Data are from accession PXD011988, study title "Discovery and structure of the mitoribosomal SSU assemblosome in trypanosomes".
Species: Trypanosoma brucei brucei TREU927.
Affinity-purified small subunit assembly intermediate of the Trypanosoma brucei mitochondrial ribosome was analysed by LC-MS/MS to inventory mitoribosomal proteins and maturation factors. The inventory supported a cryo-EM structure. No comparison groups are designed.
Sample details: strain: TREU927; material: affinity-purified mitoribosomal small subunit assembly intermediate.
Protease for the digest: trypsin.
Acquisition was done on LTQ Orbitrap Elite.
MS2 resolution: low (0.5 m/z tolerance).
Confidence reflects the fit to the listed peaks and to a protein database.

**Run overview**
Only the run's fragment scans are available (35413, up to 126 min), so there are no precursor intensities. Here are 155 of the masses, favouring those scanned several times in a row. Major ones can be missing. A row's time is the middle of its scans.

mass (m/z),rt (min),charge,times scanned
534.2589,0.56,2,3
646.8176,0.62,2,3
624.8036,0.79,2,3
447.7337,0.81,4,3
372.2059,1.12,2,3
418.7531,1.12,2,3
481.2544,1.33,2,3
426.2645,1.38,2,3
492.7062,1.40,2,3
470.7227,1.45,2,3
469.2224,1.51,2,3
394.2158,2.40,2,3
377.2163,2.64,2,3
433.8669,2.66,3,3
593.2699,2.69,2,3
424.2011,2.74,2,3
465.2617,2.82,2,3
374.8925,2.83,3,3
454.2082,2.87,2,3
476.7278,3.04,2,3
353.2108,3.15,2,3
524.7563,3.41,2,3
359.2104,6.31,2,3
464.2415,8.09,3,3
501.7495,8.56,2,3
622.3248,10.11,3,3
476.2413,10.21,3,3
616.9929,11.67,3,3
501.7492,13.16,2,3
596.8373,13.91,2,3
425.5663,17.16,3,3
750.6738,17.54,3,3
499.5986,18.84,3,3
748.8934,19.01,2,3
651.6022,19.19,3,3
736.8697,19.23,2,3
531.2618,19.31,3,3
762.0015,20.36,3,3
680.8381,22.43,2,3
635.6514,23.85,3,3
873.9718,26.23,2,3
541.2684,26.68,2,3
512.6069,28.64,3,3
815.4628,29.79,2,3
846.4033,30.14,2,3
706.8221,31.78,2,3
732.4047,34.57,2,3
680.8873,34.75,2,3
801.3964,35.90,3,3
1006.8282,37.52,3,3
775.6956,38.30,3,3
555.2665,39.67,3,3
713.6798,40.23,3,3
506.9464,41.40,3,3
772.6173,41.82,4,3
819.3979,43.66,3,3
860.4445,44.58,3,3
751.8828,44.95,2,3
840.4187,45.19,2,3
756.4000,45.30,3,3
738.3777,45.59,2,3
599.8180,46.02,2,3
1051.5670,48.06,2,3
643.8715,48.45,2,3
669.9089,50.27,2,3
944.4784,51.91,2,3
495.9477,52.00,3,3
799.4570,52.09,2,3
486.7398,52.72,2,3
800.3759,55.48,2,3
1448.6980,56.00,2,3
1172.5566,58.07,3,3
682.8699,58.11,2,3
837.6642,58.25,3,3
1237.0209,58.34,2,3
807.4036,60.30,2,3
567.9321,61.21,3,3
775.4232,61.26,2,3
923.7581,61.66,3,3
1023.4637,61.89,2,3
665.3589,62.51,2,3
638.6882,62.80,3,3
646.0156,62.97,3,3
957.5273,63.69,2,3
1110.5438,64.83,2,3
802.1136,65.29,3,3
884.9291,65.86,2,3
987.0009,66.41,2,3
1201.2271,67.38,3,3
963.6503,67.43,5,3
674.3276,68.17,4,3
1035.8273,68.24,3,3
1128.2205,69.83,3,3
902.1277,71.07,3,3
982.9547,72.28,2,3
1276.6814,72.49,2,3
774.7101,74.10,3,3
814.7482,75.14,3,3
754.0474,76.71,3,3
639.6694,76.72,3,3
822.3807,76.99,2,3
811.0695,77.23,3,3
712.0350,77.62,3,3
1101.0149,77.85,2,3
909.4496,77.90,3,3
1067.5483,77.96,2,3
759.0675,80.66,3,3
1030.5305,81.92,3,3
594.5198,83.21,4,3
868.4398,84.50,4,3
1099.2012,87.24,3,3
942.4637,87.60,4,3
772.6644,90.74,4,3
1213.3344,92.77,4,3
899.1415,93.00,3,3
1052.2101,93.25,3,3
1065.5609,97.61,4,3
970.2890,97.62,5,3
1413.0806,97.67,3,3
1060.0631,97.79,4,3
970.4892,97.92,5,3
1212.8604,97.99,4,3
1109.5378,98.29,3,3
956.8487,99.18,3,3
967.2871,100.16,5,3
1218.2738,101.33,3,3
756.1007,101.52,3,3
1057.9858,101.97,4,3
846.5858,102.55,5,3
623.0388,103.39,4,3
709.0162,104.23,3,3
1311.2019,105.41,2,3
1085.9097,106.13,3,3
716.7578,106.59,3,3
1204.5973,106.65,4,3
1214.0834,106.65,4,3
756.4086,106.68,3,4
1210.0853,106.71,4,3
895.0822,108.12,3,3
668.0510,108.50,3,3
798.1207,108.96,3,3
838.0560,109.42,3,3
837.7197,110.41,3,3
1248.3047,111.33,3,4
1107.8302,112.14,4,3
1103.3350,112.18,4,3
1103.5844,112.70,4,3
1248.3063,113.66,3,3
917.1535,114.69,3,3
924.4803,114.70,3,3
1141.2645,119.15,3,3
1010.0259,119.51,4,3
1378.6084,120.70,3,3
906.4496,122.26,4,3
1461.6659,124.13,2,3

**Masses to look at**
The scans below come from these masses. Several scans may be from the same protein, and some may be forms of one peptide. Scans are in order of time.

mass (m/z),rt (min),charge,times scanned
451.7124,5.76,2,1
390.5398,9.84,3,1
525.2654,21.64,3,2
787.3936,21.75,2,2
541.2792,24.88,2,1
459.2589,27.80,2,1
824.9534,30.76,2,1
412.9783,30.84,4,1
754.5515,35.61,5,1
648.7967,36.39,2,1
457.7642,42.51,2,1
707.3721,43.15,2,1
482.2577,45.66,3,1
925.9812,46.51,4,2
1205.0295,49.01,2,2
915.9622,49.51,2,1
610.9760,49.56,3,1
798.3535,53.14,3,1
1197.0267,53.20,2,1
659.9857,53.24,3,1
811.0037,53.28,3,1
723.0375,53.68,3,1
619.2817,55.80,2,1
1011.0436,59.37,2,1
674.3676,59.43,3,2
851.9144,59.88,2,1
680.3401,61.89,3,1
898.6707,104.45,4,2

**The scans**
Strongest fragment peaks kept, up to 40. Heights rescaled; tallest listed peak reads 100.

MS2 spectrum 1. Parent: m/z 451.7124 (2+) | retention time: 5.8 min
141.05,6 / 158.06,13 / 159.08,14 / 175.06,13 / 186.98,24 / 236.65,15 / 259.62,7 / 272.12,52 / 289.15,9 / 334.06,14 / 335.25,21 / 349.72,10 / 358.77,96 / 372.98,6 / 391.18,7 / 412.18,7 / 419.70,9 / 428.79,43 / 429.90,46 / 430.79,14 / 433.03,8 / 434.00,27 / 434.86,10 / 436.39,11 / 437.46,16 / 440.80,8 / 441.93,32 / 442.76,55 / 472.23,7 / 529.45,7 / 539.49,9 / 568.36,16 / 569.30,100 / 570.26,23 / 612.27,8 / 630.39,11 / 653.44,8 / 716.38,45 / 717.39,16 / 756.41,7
ID: GEFPHGMK (0.99)
Ion assignments:
335.25,y(3)
472.23,y(4)
236.65,y(4)^2+
569.30,y(5)
716.38,y(6)
358.77,y(6)^2+
186.98,b(2)
334.06,b(3)
568.36,b(5)
756.41,b(7)
159.08,a(2)
442.76,p-H2O^2+
570.26,y(5) 13C
717.39,y(6) 13C

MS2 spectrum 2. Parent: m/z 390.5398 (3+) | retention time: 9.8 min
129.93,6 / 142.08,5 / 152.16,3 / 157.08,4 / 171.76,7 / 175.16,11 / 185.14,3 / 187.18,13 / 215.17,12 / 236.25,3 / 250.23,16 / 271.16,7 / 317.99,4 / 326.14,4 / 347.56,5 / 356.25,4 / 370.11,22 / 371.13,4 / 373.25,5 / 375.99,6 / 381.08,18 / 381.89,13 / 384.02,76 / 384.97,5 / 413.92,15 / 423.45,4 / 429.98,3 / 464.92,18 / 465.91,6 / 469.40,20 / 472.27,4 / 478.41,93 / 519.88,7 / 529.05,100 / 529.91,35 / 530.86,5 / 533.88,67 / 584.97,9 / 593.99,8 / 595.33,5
ID: unidentified

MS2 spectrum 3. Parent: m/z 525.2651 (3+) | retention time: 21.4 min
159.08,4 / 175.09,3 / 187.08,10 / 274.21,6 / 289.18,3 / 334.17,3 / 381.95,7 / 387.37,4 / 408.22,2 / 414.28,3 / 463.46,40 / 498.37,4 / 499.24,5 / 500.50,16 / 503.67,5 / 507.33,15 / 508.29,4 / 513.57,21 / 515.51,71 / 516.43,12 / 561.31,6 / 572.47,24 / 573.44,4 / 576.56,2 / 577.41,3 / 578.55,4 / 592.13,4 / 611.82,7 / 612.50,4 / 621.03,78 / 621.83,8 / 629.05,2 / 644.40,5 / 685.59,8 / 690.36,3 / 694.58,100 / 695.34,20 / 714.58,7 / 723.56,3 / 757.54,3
Against scan 1, the neutral mass is about 671.36 Da heavier. The peaks in common include scan 1's b(2) and b(3). Shifted by that mass, divided by the ion's charge: scan 1's y(4)^2+ to 572.47 (y(10)^2+ here), y(6)^2+ to 694.58 (y(12)^2+ here).
ID: GEFPHGMKEPAFVK (0.99)
Ion assignments:
561.31,y(5)
690.36,y(6)
572.47,y(10)^2+
621.03,y(11)^2+
694.58,y(12)^2+
463.46,y(12)^3+
187.08,b(2)
334.17,b(3)
507.33,b(9)^2+
714.58,b(13)^2+
500.50,y(13)-H2O^3+
159.08,a(2)

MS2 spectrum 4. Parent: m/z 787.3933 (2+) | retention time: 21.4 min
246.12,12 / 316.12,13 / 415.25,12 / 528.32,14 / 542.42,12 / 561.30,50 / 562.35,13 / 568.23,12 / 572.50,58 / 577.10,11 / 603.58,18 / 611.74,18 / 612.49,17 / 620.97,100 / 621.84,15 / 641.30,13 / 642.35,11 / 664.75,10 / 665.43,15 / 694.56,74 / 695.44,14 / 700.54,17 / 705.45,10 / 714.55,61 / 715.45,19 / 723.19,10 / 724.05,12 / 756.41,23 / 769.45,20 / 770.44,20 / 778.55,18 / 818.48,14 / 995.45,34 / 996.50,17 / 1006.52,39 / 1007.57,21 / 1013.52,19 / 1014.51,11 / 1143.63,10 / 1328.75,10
The same neutral mass as scan 3, in a different charge state and at about the same time. The peaks in common include that scan's b(13)^2+, y(5), y(10)^2+, y(11)^2+ and y(12)^2+.
ID: GEFPHGMKEPAFVK (0.99)
Ion assignments:
246.12,y(2)
561.30,y(5)
818.48,y(7)
1006.52,y(9)
1143.63,y(10)
572.50,y(10)^2+
620.97,y(11)^2+
694.56,y(12)^2+
568.23,b(5)
756.41,b(7)
1013.52,b(9)
1328.75,b(12)
714.55,b(13)^2+
316.12,b(3)-H2O
995.45,b(9)-H2O
778.55,p-H2O^2+
562.35,y(5) 13C
996.50,b(9)-H2O 13C
1007.57,y(9) 13C
1014.51,b(9) 13C

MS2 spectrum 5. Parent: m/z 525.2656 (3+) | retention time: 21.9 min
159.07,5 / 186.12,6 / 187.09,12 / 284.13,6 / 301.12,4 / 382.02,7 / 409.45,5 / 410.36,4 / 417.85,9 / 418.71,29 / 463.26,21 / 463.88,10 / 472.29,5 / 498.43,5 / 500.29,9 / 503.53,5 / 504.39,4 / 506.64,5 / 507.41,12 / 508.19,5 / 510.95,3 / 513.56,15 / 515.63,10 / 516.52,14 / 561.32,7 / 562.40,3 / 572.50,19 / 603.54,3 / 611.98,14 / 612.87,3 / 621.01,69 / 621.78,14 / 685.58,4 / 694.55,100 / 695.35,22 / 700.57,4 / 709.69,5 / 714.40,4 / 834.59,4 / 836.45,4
Same precursor as scan 3. Recurring here: that scan's b(2), b(9)^2+, b(13)^2+, y(5), y(10)^2+, y(11)^2+, y(12)^2+ and y(12)^3+.
ID: GEFPHGMKEPAFVK (0.99)
Ion assignments:
561.32,y(5)
572.50,y(10)^2+
621.01,y(11)^2+
694.55,y(12)^2+
463.26,y(12)^3+
187.09,b(2)
507.41,b(9)^2+
714.40,b(13)^2+
611.98,y(11)-H2O^2+
159.07,a(2)
562.40,y(5) 13C

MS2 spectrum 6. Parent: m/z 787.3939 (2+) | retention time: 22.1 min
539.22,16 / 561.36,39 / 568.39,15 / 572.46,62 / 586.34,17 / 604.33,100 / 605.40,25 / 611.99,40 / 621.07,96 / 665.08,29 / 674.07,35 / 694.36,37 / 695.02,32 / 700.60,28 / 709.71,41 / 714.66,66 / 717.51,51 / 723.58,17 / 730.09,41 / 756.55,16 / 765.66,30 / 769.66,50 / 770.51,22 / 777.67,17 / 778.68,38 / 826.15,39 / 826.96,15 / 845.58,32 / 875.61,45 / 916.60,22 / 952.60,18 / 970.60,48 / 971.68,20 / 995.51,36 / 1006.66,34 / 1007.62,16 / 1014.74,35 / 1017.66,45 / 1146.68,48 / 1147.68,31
Same neutral mass as scan 3, at another charge. Shared peaks include that scan's y(5), y(10)^2+, y(11)^2+ and y(12)^2+.
ID: GEFPHGMKEPAFVK (0.99)
Ion assignments:
561.36,y(5)
1006.66,y(9)
572.46,y(10)^2+
621.07,y(11)^2+
694.36,y(12)^2+
568.39,b(5)
756.55,b(7)
665.08,b(12)^2+
778.68,p-H2O^2+
1007.62,y(9) 13C

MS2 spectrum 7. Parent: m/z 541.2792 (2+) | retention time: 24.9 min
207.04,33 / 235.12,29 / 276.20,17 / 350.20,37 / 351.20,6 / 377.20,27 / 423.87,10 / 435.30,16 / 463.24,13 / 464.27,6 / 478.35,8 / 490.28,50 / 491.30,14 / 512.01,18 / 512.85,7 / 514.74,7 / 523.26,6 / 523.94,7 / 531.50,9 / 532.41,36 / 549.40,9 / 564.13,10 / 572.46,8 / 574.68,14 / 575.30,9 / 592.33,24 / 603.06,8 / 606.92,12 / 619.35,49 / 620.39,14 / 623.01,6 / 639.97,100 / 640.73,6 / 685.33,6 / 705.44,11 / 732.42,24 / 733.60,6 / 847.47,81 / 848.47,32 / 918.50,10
ID: YADLELTTR (0.99)
Ion assignments:
276.20,y(2)
377.20,y(3)
490.28,y(4)
619.35,y(5)
732.42,y(6)
847.47,y(7)
918.50,y(8)
235.12,b(2)
350.20,b(3)
463.24,b(4)
592.33,b(5)
705.44,b(6)
207.04,a(2)
532.41,p-H2O^2+
351.20,b(3) 13C
491.30,y(4) 13C
620.39,y(5) 13C
733.60,y(6) 13C
848.47,y(7) 13C

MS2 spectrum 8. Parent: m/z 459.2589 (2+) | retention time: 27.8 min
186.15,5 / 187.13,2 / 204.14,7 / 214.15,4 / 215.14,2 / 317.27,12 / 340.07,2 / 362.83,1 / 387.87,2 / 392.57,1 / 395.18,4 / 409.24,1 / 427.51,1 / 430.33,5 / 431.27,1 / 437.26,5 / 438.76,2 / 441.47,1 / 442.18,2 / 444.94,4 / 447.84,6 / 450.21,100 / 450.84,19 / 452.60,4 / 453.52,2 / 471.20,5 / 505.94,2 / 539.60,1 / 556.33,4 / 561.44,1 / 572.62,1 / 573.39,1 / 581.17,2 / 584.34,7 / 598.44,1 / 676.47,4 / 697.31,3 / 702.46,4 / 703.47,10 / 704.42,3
ID: QLDMIIGK (0.99)
Ion assignments:
204.14,y(2)
317.27,y(3)
430.33,y(4)
676.47,y(6)
186.15,y(2)-H2O
471.20,b(4)-NH3
584.34,b(5)-NH3
697.31,b(6)-NH3
214.15,a(2)
450.21,p-H2O^2+
431.27,y(4) 13C

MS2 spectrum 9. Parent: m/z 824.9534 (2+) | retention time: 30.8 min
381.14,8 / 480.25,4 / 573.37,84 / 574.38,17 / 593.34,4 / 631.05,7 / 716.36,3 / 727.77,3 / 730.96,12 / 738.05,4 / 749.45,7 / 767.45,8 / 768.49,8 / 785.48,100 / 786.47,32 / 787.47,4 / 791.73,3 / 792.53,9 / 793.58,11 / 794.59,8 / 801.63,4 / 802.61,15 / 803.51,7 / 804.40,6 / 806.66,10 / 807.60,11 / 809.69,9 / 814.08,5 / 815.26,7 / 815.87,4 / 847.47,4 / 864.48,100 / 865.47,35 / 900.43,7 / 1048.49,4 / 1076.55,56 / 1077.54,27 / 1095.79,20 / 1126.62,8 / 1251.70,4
ID: GHWVLRDPDIAITR (0.90)
Ion assignments:
573.37,y(5)
785.48,y(7)
900.43,y(8)
381.14,b(3)
480.25,b(4)
593.34,b(5)
749.45,b(6)
864.48,b(7)
1076.55,b(9)
738.05,b(13)^2+
767.45,y(7)-H2O
1251.70,y(11)-NH3
847.47,b(7)-NH3
1048.49,a(9)
815.87,p-H2O^2+
574.38,y(5) 13C
786.47,y(7) 13C
865.47,b(7) 13C
1077.54,b(9) 13C

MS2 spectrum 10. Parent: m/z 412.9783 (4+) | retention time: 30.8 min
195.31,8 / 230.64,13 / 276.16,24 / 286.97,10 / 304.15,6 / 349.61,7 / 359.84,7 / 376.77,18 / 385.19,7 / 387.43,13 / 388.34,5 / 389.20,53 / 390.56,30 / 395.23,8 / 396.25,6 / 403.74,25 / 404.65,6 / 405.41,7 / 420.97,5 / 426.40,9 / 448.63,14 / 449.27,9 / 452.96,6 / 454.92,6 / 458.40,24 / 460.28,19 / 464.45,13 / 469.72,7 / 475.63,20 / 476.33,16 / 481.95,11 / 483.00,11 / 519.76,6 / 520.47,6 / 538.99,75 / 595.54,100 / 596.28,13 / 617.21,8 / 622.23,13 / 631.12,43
ID: GHWVLRDPDIAITR (0.90)
Ion assignments:
276.16,y(2)
389.20,y(3)
460.28,y(4)
230.64,y(4)^2+
538.99,b(9)^2+
595.54,b(10)^2+
631.12,b(11)^2+
195.31,y(3)^2+ or b(2)

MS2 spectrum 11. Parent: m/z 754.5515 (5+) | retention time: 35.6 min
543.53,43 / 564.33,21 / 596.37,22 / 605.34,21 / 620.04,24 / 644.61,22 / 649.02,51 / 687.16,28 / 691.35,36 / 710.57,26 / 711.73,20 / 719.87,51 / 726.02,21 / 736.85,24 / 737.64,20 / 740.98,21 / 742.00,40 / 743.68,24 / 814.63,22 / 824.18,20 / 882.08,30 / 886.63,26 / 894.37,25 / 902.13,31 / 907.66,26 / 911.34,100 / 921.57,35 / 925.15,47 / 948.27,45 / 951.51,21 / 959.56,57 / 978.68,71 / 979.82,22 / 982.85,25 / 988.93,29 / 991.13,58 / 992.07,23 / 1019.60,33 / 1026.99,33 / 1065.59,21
ID: not identified

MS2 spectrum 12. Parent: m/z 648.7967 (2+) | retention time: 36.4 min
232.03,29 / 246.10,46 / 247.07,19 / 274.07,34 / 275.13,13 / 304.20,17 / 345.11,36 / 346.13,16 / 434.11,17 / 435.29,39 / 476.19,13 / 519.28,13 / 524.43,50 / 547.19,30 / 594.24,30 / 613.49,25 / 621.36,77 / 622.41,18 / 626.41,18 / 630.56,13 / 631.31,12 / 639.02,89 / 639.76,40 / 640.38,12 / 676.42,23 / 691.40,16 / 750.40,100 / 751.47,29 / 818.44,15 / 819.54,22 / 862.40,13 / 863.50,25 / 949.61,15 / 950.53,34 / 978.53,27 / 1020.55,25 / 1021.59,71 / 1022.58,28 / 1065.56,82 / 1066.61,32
ID: AC[Carbamidomethyl]SDIEGEFLR (0.99)
Ion assignments:
435.29,y(3)
621.36,y(5)
750.40,y(6)
863.50,y(7)
978.53,y(8)
1065.56,y(9)
613.49,y(10)^2+
232.03,b(2)
434.11,b(4)
547.19,b(5)
676.42,b(6)
862.40,b(8)
519.28,a(5)
639.76,p-H2O^2+
622.41,y(5) 13C
751.47,y(6) 13C
1066.61,y(9) 13C

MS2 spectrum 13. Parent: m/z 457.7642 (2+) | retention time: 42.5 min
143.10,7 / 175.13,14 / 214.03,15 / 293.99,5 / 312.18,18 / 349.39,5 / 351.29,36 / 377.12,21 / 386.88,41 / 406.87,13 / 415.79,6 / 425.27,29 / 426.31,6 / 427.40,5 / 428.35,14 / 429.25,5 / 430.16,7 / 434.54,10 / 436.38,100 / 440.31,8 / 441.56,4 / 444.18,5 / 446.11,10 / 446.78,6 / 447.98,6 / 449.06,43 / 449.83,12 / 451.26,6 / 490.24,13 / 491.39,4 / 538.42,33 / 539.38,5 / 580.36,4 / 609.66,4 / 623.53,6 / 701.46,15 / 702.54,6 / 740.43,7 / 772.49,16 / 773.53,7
ID: SFAALHLR (0.95)
Ion assignments:
175.13,y(1)
425.27,y(3)
538.42,y(4)
377.12,b(4)
490.24,b(5)
740.43,b(7)
449.06,p-H2O^2+
426.31,y(3) 13C
491.39,b(5) 13C
539.38,y(4) 13C

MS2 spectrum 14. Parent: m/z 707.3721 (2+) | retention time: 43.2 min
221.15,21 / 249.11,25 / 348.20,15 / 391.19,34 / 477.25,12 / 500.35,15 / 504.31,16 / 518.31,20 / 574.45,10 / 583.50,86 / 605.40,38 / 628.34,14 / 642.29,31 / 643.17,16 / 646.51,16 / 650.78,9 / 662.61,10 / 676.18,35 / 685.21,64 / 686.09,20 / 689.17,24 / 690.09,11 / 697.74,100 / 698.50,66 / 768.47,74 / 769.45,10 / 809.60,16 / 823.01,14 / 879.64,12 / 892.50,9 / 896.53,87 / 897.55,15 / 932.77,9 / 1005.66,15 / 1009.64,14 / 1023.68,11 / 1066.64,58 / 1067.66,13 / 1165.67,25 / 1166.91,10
ID: unidentified

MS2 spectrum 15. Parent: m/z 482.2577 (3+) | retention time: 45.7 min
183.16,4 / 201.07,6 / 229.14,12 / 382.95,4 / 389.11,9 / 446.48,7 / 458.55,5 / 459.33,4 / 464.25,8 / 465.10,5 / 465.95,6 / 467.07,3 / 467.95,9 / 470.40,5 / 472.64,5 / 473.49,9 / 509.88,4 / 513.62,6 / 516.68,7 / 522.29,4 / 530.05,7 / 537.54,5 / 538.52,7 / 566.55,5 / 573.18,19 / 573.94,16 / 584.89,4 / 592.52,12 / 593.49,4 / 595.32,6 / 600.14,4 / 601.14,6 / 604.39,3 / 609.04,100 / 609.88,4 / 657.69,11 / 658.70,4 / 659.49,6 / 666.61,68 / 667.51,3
ID: IDASLNTFIWHK (0.99)
Ion assignments:
470.40,y(3)
473.49,y(7)^2+
573.18,y(9)^2+
609.04,y(10)^2+
666.61,y(11)^2+
229.14,b(2)
464.25,y(7)-H2O^2+
201.07,a(2)
657.69,y(11)-H2O^2+ or y(11)-NH3^2+

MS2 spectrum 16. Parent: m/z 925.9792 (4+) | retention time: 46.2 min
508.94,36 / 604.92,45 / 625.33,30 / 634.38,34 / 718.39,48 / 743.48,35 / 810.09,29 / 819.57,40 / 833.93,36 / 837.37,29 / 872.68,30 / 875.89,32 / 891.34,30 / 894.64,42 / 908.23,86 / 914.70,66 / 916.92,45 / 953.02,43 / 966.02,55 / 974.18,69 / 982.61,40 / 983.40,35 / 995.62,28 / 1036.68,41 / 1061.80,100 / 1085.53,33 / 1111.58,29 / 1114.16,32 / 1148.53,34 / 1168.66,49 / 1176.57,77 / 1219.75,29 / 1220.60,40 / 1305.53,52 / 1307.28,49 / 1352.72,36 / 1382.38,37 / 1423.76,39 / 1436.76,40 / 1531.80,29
ID: no peptide assigned

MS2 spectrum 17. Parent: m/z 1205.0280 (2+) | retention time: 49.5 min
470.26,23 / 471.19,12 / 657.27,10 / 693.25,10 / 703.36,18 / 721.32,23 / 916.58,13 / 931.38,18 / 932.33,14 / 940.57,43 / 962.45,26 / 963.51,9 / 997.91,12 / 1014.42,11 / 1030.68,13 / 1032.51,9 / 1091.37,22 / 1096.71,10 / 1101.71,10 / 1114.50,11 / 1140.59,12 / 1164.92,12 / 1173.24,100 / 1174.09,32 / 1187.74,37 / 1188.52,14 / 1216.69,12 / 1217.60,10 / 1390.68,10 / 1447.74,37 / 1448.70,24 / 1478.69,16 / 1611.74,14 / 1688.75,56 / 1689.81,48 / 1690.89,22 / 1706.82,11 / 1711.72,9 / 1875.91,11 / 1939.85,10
ID: SM[Oxidation]YHWPITGDNWSDLNEAEK (0.90)
Ion assignments:
703.36,y(6)
1091.37,y(9)
1478.69,y(13)
1688.75,y(15)
721.32,b(5)
931.38,b(7)
1032.51,b(8)
1706.82,b(14)
1014.42,b(8)-H2O
693.25,a(5)
1689.81,y(15) 13C

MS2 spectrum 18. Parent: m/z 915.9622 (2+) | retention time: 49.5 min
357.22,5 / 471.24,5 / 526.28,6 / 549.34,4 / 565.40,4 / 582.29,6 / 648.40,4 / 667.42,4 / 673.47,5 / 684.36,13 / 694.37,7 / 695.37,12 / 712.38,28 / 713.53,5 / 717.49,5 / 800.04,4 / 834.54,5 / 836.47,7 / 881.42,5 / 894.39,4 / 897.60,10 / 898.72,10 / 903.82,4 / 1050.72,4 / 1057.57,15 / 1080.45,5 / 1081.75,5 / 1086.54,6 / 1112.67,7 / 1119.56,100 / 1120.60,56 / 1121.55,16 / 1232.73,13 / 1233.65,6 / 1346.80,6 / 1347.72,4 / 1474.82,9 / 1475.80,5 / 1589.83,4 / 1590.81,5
ID: KLDQNIPWYFSTYR (0.99)
Ion assignments:
526.28,y(4)
673.47,y(5)
836.47,y(6)
1119.56,y(8)
1232.73,y(9)
1346.80,y(10)
1474.82,y(11)
1589.83,y(12)
357.22,b(3)
712.38,b(6)
582.29,b(5)-NH3
694.37,b(6)-H2O
695.37,b(6)-NH3
684.36,a(6)
713.53,b(6) 13C
1120.60,y(8) 13C
1233.65,y(9) 13C
1347.72,y(10) 13C
1590.81,y(12) 13C

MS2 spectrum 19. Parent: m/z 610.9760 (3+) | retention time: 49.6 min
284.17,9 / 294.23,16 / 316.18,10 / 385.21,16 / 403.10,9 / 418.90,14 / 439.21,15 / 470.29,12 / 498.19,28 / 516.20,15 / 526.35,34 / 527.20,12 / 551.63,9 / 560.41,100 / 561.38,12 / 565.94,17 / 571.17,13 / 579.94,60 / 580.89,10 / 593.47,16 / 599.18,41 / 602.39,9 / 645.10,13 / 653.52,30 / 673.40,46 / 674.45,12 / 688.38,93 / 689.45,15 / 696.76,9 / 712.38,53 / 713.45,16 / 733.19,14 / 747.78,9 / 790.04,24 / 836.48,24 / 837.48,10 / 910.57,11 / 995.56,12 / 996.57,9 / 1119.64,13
The same neutral mass as scan 18, in a different charge state and at about the same time. The peaks in common include scan 18's b(6), y(4), y(5), y(6) and y(8).
ID: KLDQNIPWYFSTYR (0.99)
Ion assignments:
439.21,y(3)
526.35,y(4)
673.40,y(5)
836.48,y(6)
418.90,y(6)^2+
1119.64,y(8)
560.41,y(8)^2+
599.18,b(5)
712.38,b(6)
995.56,b(8)
498.19,b(8)^2+
579.94,b(9)^2+
653.52,b(10)^2+
747.78,b(12)^2+
527.20,y(4) 13C
674.45,y(5) 13C
713.45,b(6) 13C
837.48,y(6) 13C
996.57,b(8) 13C

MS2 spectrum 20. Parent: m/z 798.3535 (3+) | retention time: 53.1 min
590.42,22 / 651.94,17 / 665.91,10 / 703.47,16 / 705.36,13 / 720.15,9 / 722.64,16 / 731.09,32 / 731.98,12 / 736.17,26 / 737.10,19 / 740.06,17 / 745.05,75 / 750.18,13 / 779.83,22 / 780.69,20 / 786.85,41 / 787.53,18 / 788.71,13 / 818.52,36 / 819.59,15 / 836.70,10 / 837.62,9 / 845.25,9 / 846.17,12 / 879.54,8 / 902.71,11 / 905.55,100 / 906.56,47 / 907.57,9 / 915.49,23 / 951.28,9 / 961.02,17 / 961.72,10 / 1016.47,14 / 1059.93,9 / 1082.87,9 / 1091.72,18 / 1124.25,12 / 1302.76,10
Relative to scan 17, the neutral mass is about 16.00 Da lighter. The peaks in common include that scan's y(6) and y(9). Shifted by that mass: scan 17's b(5) to 705.36, b(7) to 915.49, b(8) to 1016.47.
ID: SMYHWPITGDNWSDLNEAEK (0.99)
Ion assignments:
590.42,y(5)
703.47,y(6)
818.52,y(7)
905.55,y(8)
1091.72,y(9)
740.06,y(13)^2+
845.25,y(15)^2+
705.36,b(5)
915.49,b(7)
1016.47,b(8)
1302.76,b(11)
745.05,b(12)^2+
846.17,b(14)^2+
902.71,b(15)^2+
1124.25,b(19)^2+
731.09,y(13)-H2O^2+
736.17,b(12)-H2O^2+
651.94,b(11)^2+ or y(11)-H2O^2+
819.59,y(7) 13C
906.56,y(8) 13C

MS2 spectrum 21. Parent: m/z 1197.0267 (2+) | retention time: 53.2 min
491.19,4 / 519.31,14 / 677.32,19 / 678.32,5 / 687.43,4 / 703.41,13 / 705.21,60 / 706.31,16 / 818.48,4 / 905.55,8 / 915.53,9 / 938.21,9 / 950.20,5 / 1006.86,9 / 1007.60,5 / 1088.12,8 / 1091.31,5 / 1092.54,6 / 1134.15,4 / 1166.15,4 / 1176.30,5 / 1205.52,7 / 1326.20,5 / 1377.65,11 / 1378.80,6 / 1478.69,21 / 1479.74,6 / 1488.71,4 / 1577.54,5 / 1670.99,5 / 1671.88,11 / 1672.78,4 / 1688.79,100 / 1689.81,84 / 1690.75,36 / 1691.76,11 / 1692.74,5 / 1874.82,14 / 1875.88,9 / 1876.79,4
Same neutral mass as scan 20, in a different charge state and at about the same time. Recurring here: scan 20's b(5), b(7), y(6), y(7), y(8) and y(9).
ID: SMYHWPITGDNWSDLNEAEK (0.99)
Ion assignments:
703.41,y(6)
818.48,y(7)
905.55,y(8)
1091.31,y(9)
1205.52,y(10)
1377.65,y(12)
1478.69,y(13)
1688.79,y(15)
1874.82,y(16)
938.21,y(16)^2+
1006.86,y(17)^2+
1088.12,y(18)^2+
519.31,b(4)
705.21,b(5)
915.53,b(7)
1488.71,b(12)
1670.99,y(15)-H2O
1671.88,y(15)-NH3
687.43,b(5)-H2O
491.19,a(4)
677.32,a(5)
706.31,b(5) 13C
1378.80,y(12) 13C
1479.74,y(13) 13C
1689.81,y(15) 13C
1875.88,y(16) 13C

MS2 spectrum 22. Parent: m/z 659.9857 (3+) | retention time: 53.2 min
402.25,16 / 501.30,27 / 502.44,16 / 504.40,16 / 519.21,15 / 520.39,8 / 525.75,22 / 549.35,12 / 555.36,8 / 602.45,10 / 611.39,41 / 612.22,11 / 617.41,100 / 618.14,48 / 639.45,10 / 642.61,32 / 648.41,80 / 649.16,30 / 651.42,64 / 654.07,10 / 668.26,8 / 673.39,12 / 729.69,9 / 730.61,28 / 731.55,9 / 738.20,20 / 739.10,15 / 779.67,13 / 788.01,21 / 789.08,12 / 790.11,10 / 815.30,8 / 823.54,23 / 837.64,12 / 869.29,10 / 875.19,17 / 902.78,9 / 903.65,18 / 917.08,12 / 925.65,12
ID: unassigned

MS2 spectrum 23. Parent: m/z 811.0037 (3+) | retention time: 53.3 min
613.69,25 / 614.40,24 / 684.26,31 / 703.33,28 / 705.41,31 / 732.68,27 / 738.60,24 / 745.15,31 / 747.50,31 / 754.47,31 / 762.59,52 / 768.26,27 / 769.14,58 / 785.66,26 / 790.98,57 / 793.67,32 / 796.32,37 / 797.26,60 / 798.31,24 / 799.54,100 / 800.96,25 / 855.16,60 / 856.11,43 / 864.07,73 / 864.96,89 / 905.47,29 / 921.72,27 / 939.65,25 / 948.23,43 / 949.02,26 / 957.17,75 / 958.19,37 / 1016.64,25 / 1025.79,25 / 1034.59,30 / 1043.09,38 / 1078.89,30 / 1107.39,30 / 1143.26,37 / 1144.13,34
Against scan 21, the neutral mass is about 37.95 Da heavier. Recurring here: that scan's b(5) and y(6). Moved by the same mass, divided by the ion's charge: that scan's y(16)^2+ to 957.17, y(17)^2+ to 1025.79, y(18)^2+ to 1107.39.
ID: SMYHWPITGDNWSDLNEAEK with a calcium ion in place of two protons (+37.947 Da); the site is not settled (0.90)
Ion assignments:
703.33,y(6)
864.07,y(15)^2+
957.17,y(16)^2+
1025.79,y(17)^2+
684.26,y(17)^3+
1107.39,y(18)^2+
738.60,y(18)^3+
705.41,b(5)
745.15,b(12)^2+
864.96,b(14)^2+
921.72,b(15)^2+
1043.09,b(17)^2+
1078.89,b(18)^2+
1143.26,b(19)^2+
1016.64,b(8) or y(17)-H2O^2+

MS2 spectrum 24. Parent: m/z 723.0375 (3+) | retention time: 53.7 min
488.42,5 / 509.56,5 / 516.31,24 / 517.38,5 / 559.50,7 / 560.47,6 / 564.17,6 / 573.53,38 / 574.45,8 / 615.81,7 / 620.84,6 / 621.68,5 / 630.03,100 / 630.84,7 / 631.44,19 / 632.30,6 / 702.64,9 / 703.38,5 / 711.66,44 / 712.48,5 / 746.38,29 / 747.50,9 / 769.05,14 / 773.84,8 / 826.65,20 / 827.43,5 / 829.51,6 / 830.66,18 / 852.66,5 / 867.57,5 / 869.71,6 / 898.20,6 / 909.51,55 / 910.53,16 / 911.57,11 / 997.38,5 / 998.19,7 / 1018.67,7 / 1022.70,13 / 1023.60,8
ID: KLHGALSYFQLYDDPLMR (0.99)
Ion assignments:
516.31,y(4)
631.44,y(5)
746.38,y(6)
909.51,y(7)
1022.70,y(8)
509.56,b(9)^2+
573.53,b(10)^2+
630.03,b(11)^2+
711.66,b(12)^2+
769.05,b(13)^2+
826.65,b(14)^2+
702.64,b(12)-H2O^2+
517.38,y(4) 13C
632.30,y(5) 13C
747.50,y(6) 13C
910.53,y(7) 13C
1023.60,y(8) 13C

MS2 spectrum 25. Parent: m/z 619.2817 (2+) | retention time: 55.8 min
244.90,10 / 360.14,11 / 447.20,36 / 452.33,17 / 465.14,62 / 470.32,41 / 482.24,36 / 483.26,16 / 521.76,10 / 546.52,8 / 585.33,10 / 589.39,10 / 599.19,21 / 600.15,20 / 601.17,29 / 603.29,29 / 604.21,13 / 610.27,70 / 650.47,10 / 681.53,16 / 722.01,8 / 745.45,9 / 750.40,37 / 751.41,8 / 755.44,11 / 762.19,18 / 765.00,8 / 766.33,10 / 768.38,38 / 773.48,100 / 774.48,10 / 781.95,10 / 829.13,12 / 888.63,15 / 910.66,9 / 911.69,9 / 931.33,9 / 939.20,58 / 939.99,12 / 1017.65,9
ID: LGEGIFGVDEDS (0.90)
Ion assignments:
465.14,y(4)
768.38,y(7)
470.32,b(5)
773.48,b(8)
888.63,b(9)
1017.65,b(10)
447.20,y(4)-H2O
603.29,y(6)-H2O
452.33,b(5)-H2O
755.44,b(8)-H2O
589.39,a(6)
745.45,a(8)
610.27,p-H2O^2+
604.21,y(6)-H2O 13C
774.48,b(8) 13C

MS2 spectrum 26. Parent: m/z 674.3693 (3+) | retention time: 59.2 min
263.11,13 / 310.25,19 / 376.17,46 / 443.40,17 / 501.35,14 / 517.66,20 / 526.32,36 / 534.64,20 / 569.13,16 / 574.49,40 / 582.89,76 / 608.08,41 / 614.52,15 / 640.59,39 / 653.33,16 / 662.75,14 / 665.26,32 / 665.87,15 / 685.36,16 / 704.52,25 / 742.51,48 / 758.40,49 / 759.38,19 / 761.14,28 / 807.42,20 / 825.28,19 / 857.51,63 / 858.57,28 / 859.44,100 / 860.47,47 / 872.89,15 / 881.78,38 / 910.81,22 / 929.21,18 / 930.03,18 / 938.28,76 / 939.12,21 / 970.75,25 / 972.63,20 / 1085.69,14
ID: SNSLHNPGPFLDGALQLIK (0.90)
Ion assignments:
501.35,y(4)
614.52,y(5)
742.51,y(7)
857.51,y(8)
970.75,y(9)
608.08,y(11)^2+
910.81,y(17)^2+
653.33,b(6)
376.17,b(7)^2+
807.42,b(8)
526.32,b(10)^2+
582.89,b(11)^2+
640.59,b(12)^2+
704.52,b(14)^2+
761.14,b(15)^2+
825.28,b(16)^2+
881.78,b(17)^2+
938.28,b(18)^2+
929.21,b(18)-H2O^2+
685.36,y(6) or y(13)^2+
858.57,y(8) 13C

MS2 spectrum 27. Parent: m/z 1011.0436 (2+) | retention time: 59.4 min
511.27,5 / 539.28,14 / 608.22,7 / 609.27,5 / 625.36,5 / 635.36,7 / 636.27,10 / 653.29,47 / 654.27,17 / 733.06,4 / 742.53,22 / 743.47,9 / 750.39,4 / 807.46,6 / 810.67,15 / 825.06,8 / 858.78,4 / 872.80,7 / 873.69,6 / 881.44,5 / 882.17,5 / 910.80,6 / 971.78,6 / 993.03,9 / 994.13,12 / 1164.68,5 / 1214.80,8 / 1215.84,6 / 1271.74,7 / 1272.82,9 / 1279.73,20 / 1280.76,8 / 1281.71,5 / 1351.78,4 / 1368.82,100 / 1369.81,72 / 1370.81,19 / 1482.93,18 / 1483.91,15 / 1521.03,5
Same neutral mass as scan 26, in a different charge state and at about the same time. Shared peaks include scan 26's b(6), b(8), b(16)^2+, b(17)^2+ and y(7).
ID: SNSLHNPGPFLDGALQLIK (0.99)
Ion assignments:
742.53,y(7)
1214.80,y(11)
1271.74,y(12)
1368.82,y(13)
1482.93,y(14)
810.67,y(15)^2+
539.28,b(5)
653.29,b(6)
750.39,b(7)
807.46,b(8)
1164.68,b(11)
1279.73,b(12)
825.06,b(16)^2+
881.44,b(17)^2+
1351.78,y(13)-NH3
733.06,y(14)-H2O^2+
635.36,b(6)-H2O
636.27,b(6)-NH3
511.27,a(5)
625.36,a(6)
654.27,b(6) 13C
743.47,y(7) 13C
1215.84,y(11) 13C
1280.76,b(12) 13C
1369.81,y(13) 13C
1483.91,y(14) 13C

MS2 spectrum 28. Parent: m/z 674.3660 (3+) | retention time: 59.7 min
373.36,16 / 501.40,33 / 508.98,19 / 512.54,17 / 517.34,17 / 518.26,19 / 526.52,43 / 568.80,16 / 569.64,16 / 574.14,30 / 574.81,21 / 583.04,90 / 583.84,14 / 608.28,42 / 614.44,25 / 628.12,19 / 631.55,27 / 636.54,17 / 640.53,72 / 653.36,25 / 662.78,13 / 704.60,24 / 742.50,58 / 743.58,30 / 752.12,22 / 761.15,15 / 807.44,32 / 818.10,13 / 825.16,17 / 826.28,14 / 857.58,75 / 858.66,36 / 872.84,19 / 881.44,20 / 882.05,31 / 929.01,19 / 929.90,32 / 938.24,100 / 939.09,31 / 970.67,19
The same neutral mass as scan 27, at another charge and at about the same time. The peaks in common include that scan's b(6), b(8), b(16)^2+, b(17)^2+ and y(7).
ID: SNSLHNPGPFLDGALQLIK (0.99)
Ion assignments:
373.36,y(3)
501.40,y(4)
614.44,y(5)
742.50,y(7)
857.58,y(8)
970.67,y(9)
608.28,y(11)^2+
636.54,y(12)^2+
653.36,b(6)
807.44,b(8)
526.52,b(10)^2+
583.04,b(11)^2+
640.53,b(12)^2+
704.60,b(14)^2+
761.15,b(15)^2+
825.16,b(16)^2+
881.44,b(17)^2+
938.24,b(18)^2+
517.34,b(10)-H2O^2+
631.55,b(12)-H2O^2+
752.12,b(15)-H2O^2+
929.01,b(18)-H2O^2+
743.58,y(7) 13C
858.66,y(8) 13C

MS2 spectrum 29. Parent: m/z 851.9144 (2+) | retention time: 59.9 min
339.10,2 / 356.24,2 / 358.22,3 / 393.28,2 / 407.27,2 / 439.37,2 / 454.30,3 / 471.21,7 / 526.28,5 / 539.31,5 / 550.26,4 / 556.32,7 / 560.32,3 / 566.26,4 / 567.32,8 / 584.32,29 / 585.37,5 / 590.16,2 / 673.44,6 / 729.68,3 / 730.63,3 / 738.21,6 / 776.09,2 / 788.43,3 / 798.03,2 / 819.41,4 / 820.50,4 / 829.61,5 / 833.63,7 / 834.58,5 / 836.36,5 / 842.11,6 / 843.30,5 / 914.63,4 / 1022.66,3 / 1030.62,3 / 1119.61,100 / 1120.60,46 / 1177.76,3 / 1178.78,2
Against scan 19, the neutral mass is about 128.09 Da lighter. Shared peaks include scan 19's y(3), y(4), y(5), y(6), y(8) and y(8)^2+. Shifted by that mass: scan 19's b(5) to 471.21 (b(4) here), b(6) to 584.32 (b(5) here).
ID: LDQNIPWYFSTYR (0.99)
Ion assignments:
439.37,y(3)
526.28,y(4)
673.44,y(5)
836.36,y(6)
1022.66,y(7)
1119.61,y(8)
560.32,y(8)^2+
471.21,b(4)
584.32,b(5)
1030.62,b(8)
1177.76,b(9)
819.41,y(6)-NH3
339.10,b(3)-H2O
454.30,b(4)-NH3
566.26,b(5)-H2O
567.32,b(5)-NH3
556.32,a(5)
585.37,b(5) 13C
1120.60,y(8) 13C
1178.78,b(9) 13C

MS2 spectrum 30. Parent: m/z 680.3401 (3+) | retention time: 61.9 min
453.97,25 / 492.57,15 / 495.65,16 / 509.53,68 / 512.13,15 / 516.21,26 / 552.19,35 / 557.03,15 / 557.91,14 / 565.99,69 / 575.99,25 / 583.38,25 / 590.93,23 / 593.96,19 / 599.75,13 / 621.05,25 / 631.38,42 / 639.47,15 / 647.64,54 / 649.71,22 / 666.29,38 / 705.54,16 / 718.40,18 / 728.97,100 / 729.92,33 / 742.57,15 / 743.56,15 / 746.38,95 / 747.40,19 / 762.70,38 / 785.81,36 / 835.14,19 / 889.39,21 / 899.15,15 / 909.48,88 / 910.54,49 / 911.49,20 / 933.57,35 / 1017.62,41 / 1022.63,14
Compared with scan 24, this peptide measures about 128.09 Da lighter. The peaks in common include that scan's y(4), y(5), y(6), y(7) and y(8). Shifted by that mass, divided by the ion's charge: scan 24's b(10)^2+ to 509.53 (b(9)^2+ here), b(11)^2+ to 565.99 (b(10)^2+ here), b(12)^2+ to 647.64 (b(11)^2+ here), b(14)^2+ to 762.70 (b(13)^2+ here).
ID: LHGALSYFQLYDDPLMR (0.99)
Ion assignments:
516.21,y(4)
631.38,y(5)
746.38,y(6)
909.48,y(7)
1022.63,y(8)
512.13,y(8)^2+
575.99,y(9)^2+
742.57,b(7)
889.39,b(8)
1017.62,b(9)
509.53,b(9)^2+
565.99,b(10)^2+
647.64,b(11)^2+
762.70,b(13)^2+
557.03,b(10)-H2O^2+
747.40,y(6) 13C
910.54,y(7) 13C

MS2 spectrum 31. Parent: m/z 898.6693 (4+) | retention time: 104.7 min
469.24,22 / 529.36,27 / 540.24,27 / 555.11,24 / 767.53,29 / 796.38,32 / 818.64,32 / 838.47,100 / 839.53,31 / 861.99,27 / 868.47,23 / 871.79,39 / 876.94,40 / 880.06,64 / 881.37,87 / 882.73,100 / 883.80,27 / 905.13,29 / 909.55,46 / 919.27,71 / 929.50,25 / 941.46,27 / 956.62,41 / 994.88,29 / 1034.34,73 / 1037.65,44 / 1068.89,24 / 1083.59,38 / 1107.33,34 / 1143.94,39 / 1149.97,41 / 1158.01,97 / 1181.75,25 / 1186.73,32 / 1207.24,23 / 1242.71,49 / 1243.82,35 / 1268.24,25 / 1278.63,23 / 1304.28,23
ID: no peptide assigned

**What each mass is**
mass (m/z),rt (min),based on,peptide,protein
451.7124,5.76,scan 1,GEFPHGMK,Tb06.26G9.560
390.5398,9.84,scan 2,unassigned,-
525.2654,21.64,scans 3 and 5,GEFPHGMKEPAFVK,Tb06.26G9.560
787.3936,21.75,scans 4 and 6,GEFPHGMKEPAFVK,Tb06.26G9.560
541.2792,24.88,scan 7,YADLELTTR,Tb06.26G9.560
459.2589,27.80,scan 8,QLDMIIGK,Tb06.4M18.320
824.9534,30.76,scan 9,GHWVLRDPDIAITR,Tb06.4M18.320
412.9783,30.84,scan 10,GHWVLRDPDIAITR,Tb06.4M18.320
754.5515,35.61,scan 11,unassigned,-
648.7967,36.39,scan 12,AC[Carbamidomethyl]SDIEGEFLR,Tb06.4M18.320
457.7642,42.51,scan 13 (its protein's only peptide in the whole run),SFAALHLR,30M24.180 (rests on one peptide)
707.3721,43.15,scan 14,unassigned,-
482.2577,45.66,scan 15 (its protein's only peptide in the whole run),IDASLNTFIWHK,"60S ribosomal subunit protein L31, putative (Q38DH8) (rests on one peptide)"
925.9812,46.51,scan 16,unassigned,-
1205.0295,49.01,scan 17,SM[Oxidation]YHWPITGDNWSDLNEAEK,Tb06.26G9.560
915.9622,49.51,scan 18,KLDQNIPWYFSTYR,Tb06.26G9.560
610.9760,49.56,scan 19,KLDQNIPWYFSTYR,Tb06.26G9.560
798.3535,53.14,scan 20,SMYHWPITGDNWSDLNEAEK,Tb06.26G9.560
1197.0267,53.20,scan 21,SMYHWPITGDNWSDLNEAEK,Tb06.26G9.560
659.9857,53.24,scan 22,unassigned,-
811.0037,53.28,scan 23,SMYHWPITGDNWSDLNEAEK with a calcium ion in place of two protons (+37.947 Da) (unlocalised),Tb06.26G9.560
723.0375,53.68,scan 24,KLHGALSYFQLYDDPLMR,Tb06.4M18.320
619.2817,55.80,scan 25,LGEGIFGVDEDS,Tb06.26G9.560
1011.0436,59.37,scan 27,SNSLHNPGPFLDGALQLIK,Tb06.4M18.320
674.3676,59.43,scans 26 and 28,SNSLHNPGPFLDGALQLIK,Tb06.4M18.320
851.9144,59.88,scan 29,LDQNIPWYFSTYR,Tb06.26G9.560
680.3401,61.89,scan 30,LHGALSYFQLYDDPLMR,Tb06.4M18.320
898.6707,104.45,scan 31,unassigned,-

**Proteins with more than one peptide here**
- Scans 1, 3, 4, 5, 6, 7, 17, 18, 19, 20, 21, 23, 25 and 29: 7 peptides of Uncharacterized protein (Tb06.26G9.560, Q587C4). These scans cover residues 12-68 and 83-94 of its 94 residues.
- Scans 8, 9, 10, 12, 24, 26, 27, 28 and 30: 6 peptides of Uncharacterized protein (Tb06.4M18.320, Q584U9). These scans cover residues 10-28, 44-54, 78-103 and 168-181 of its 189 residues.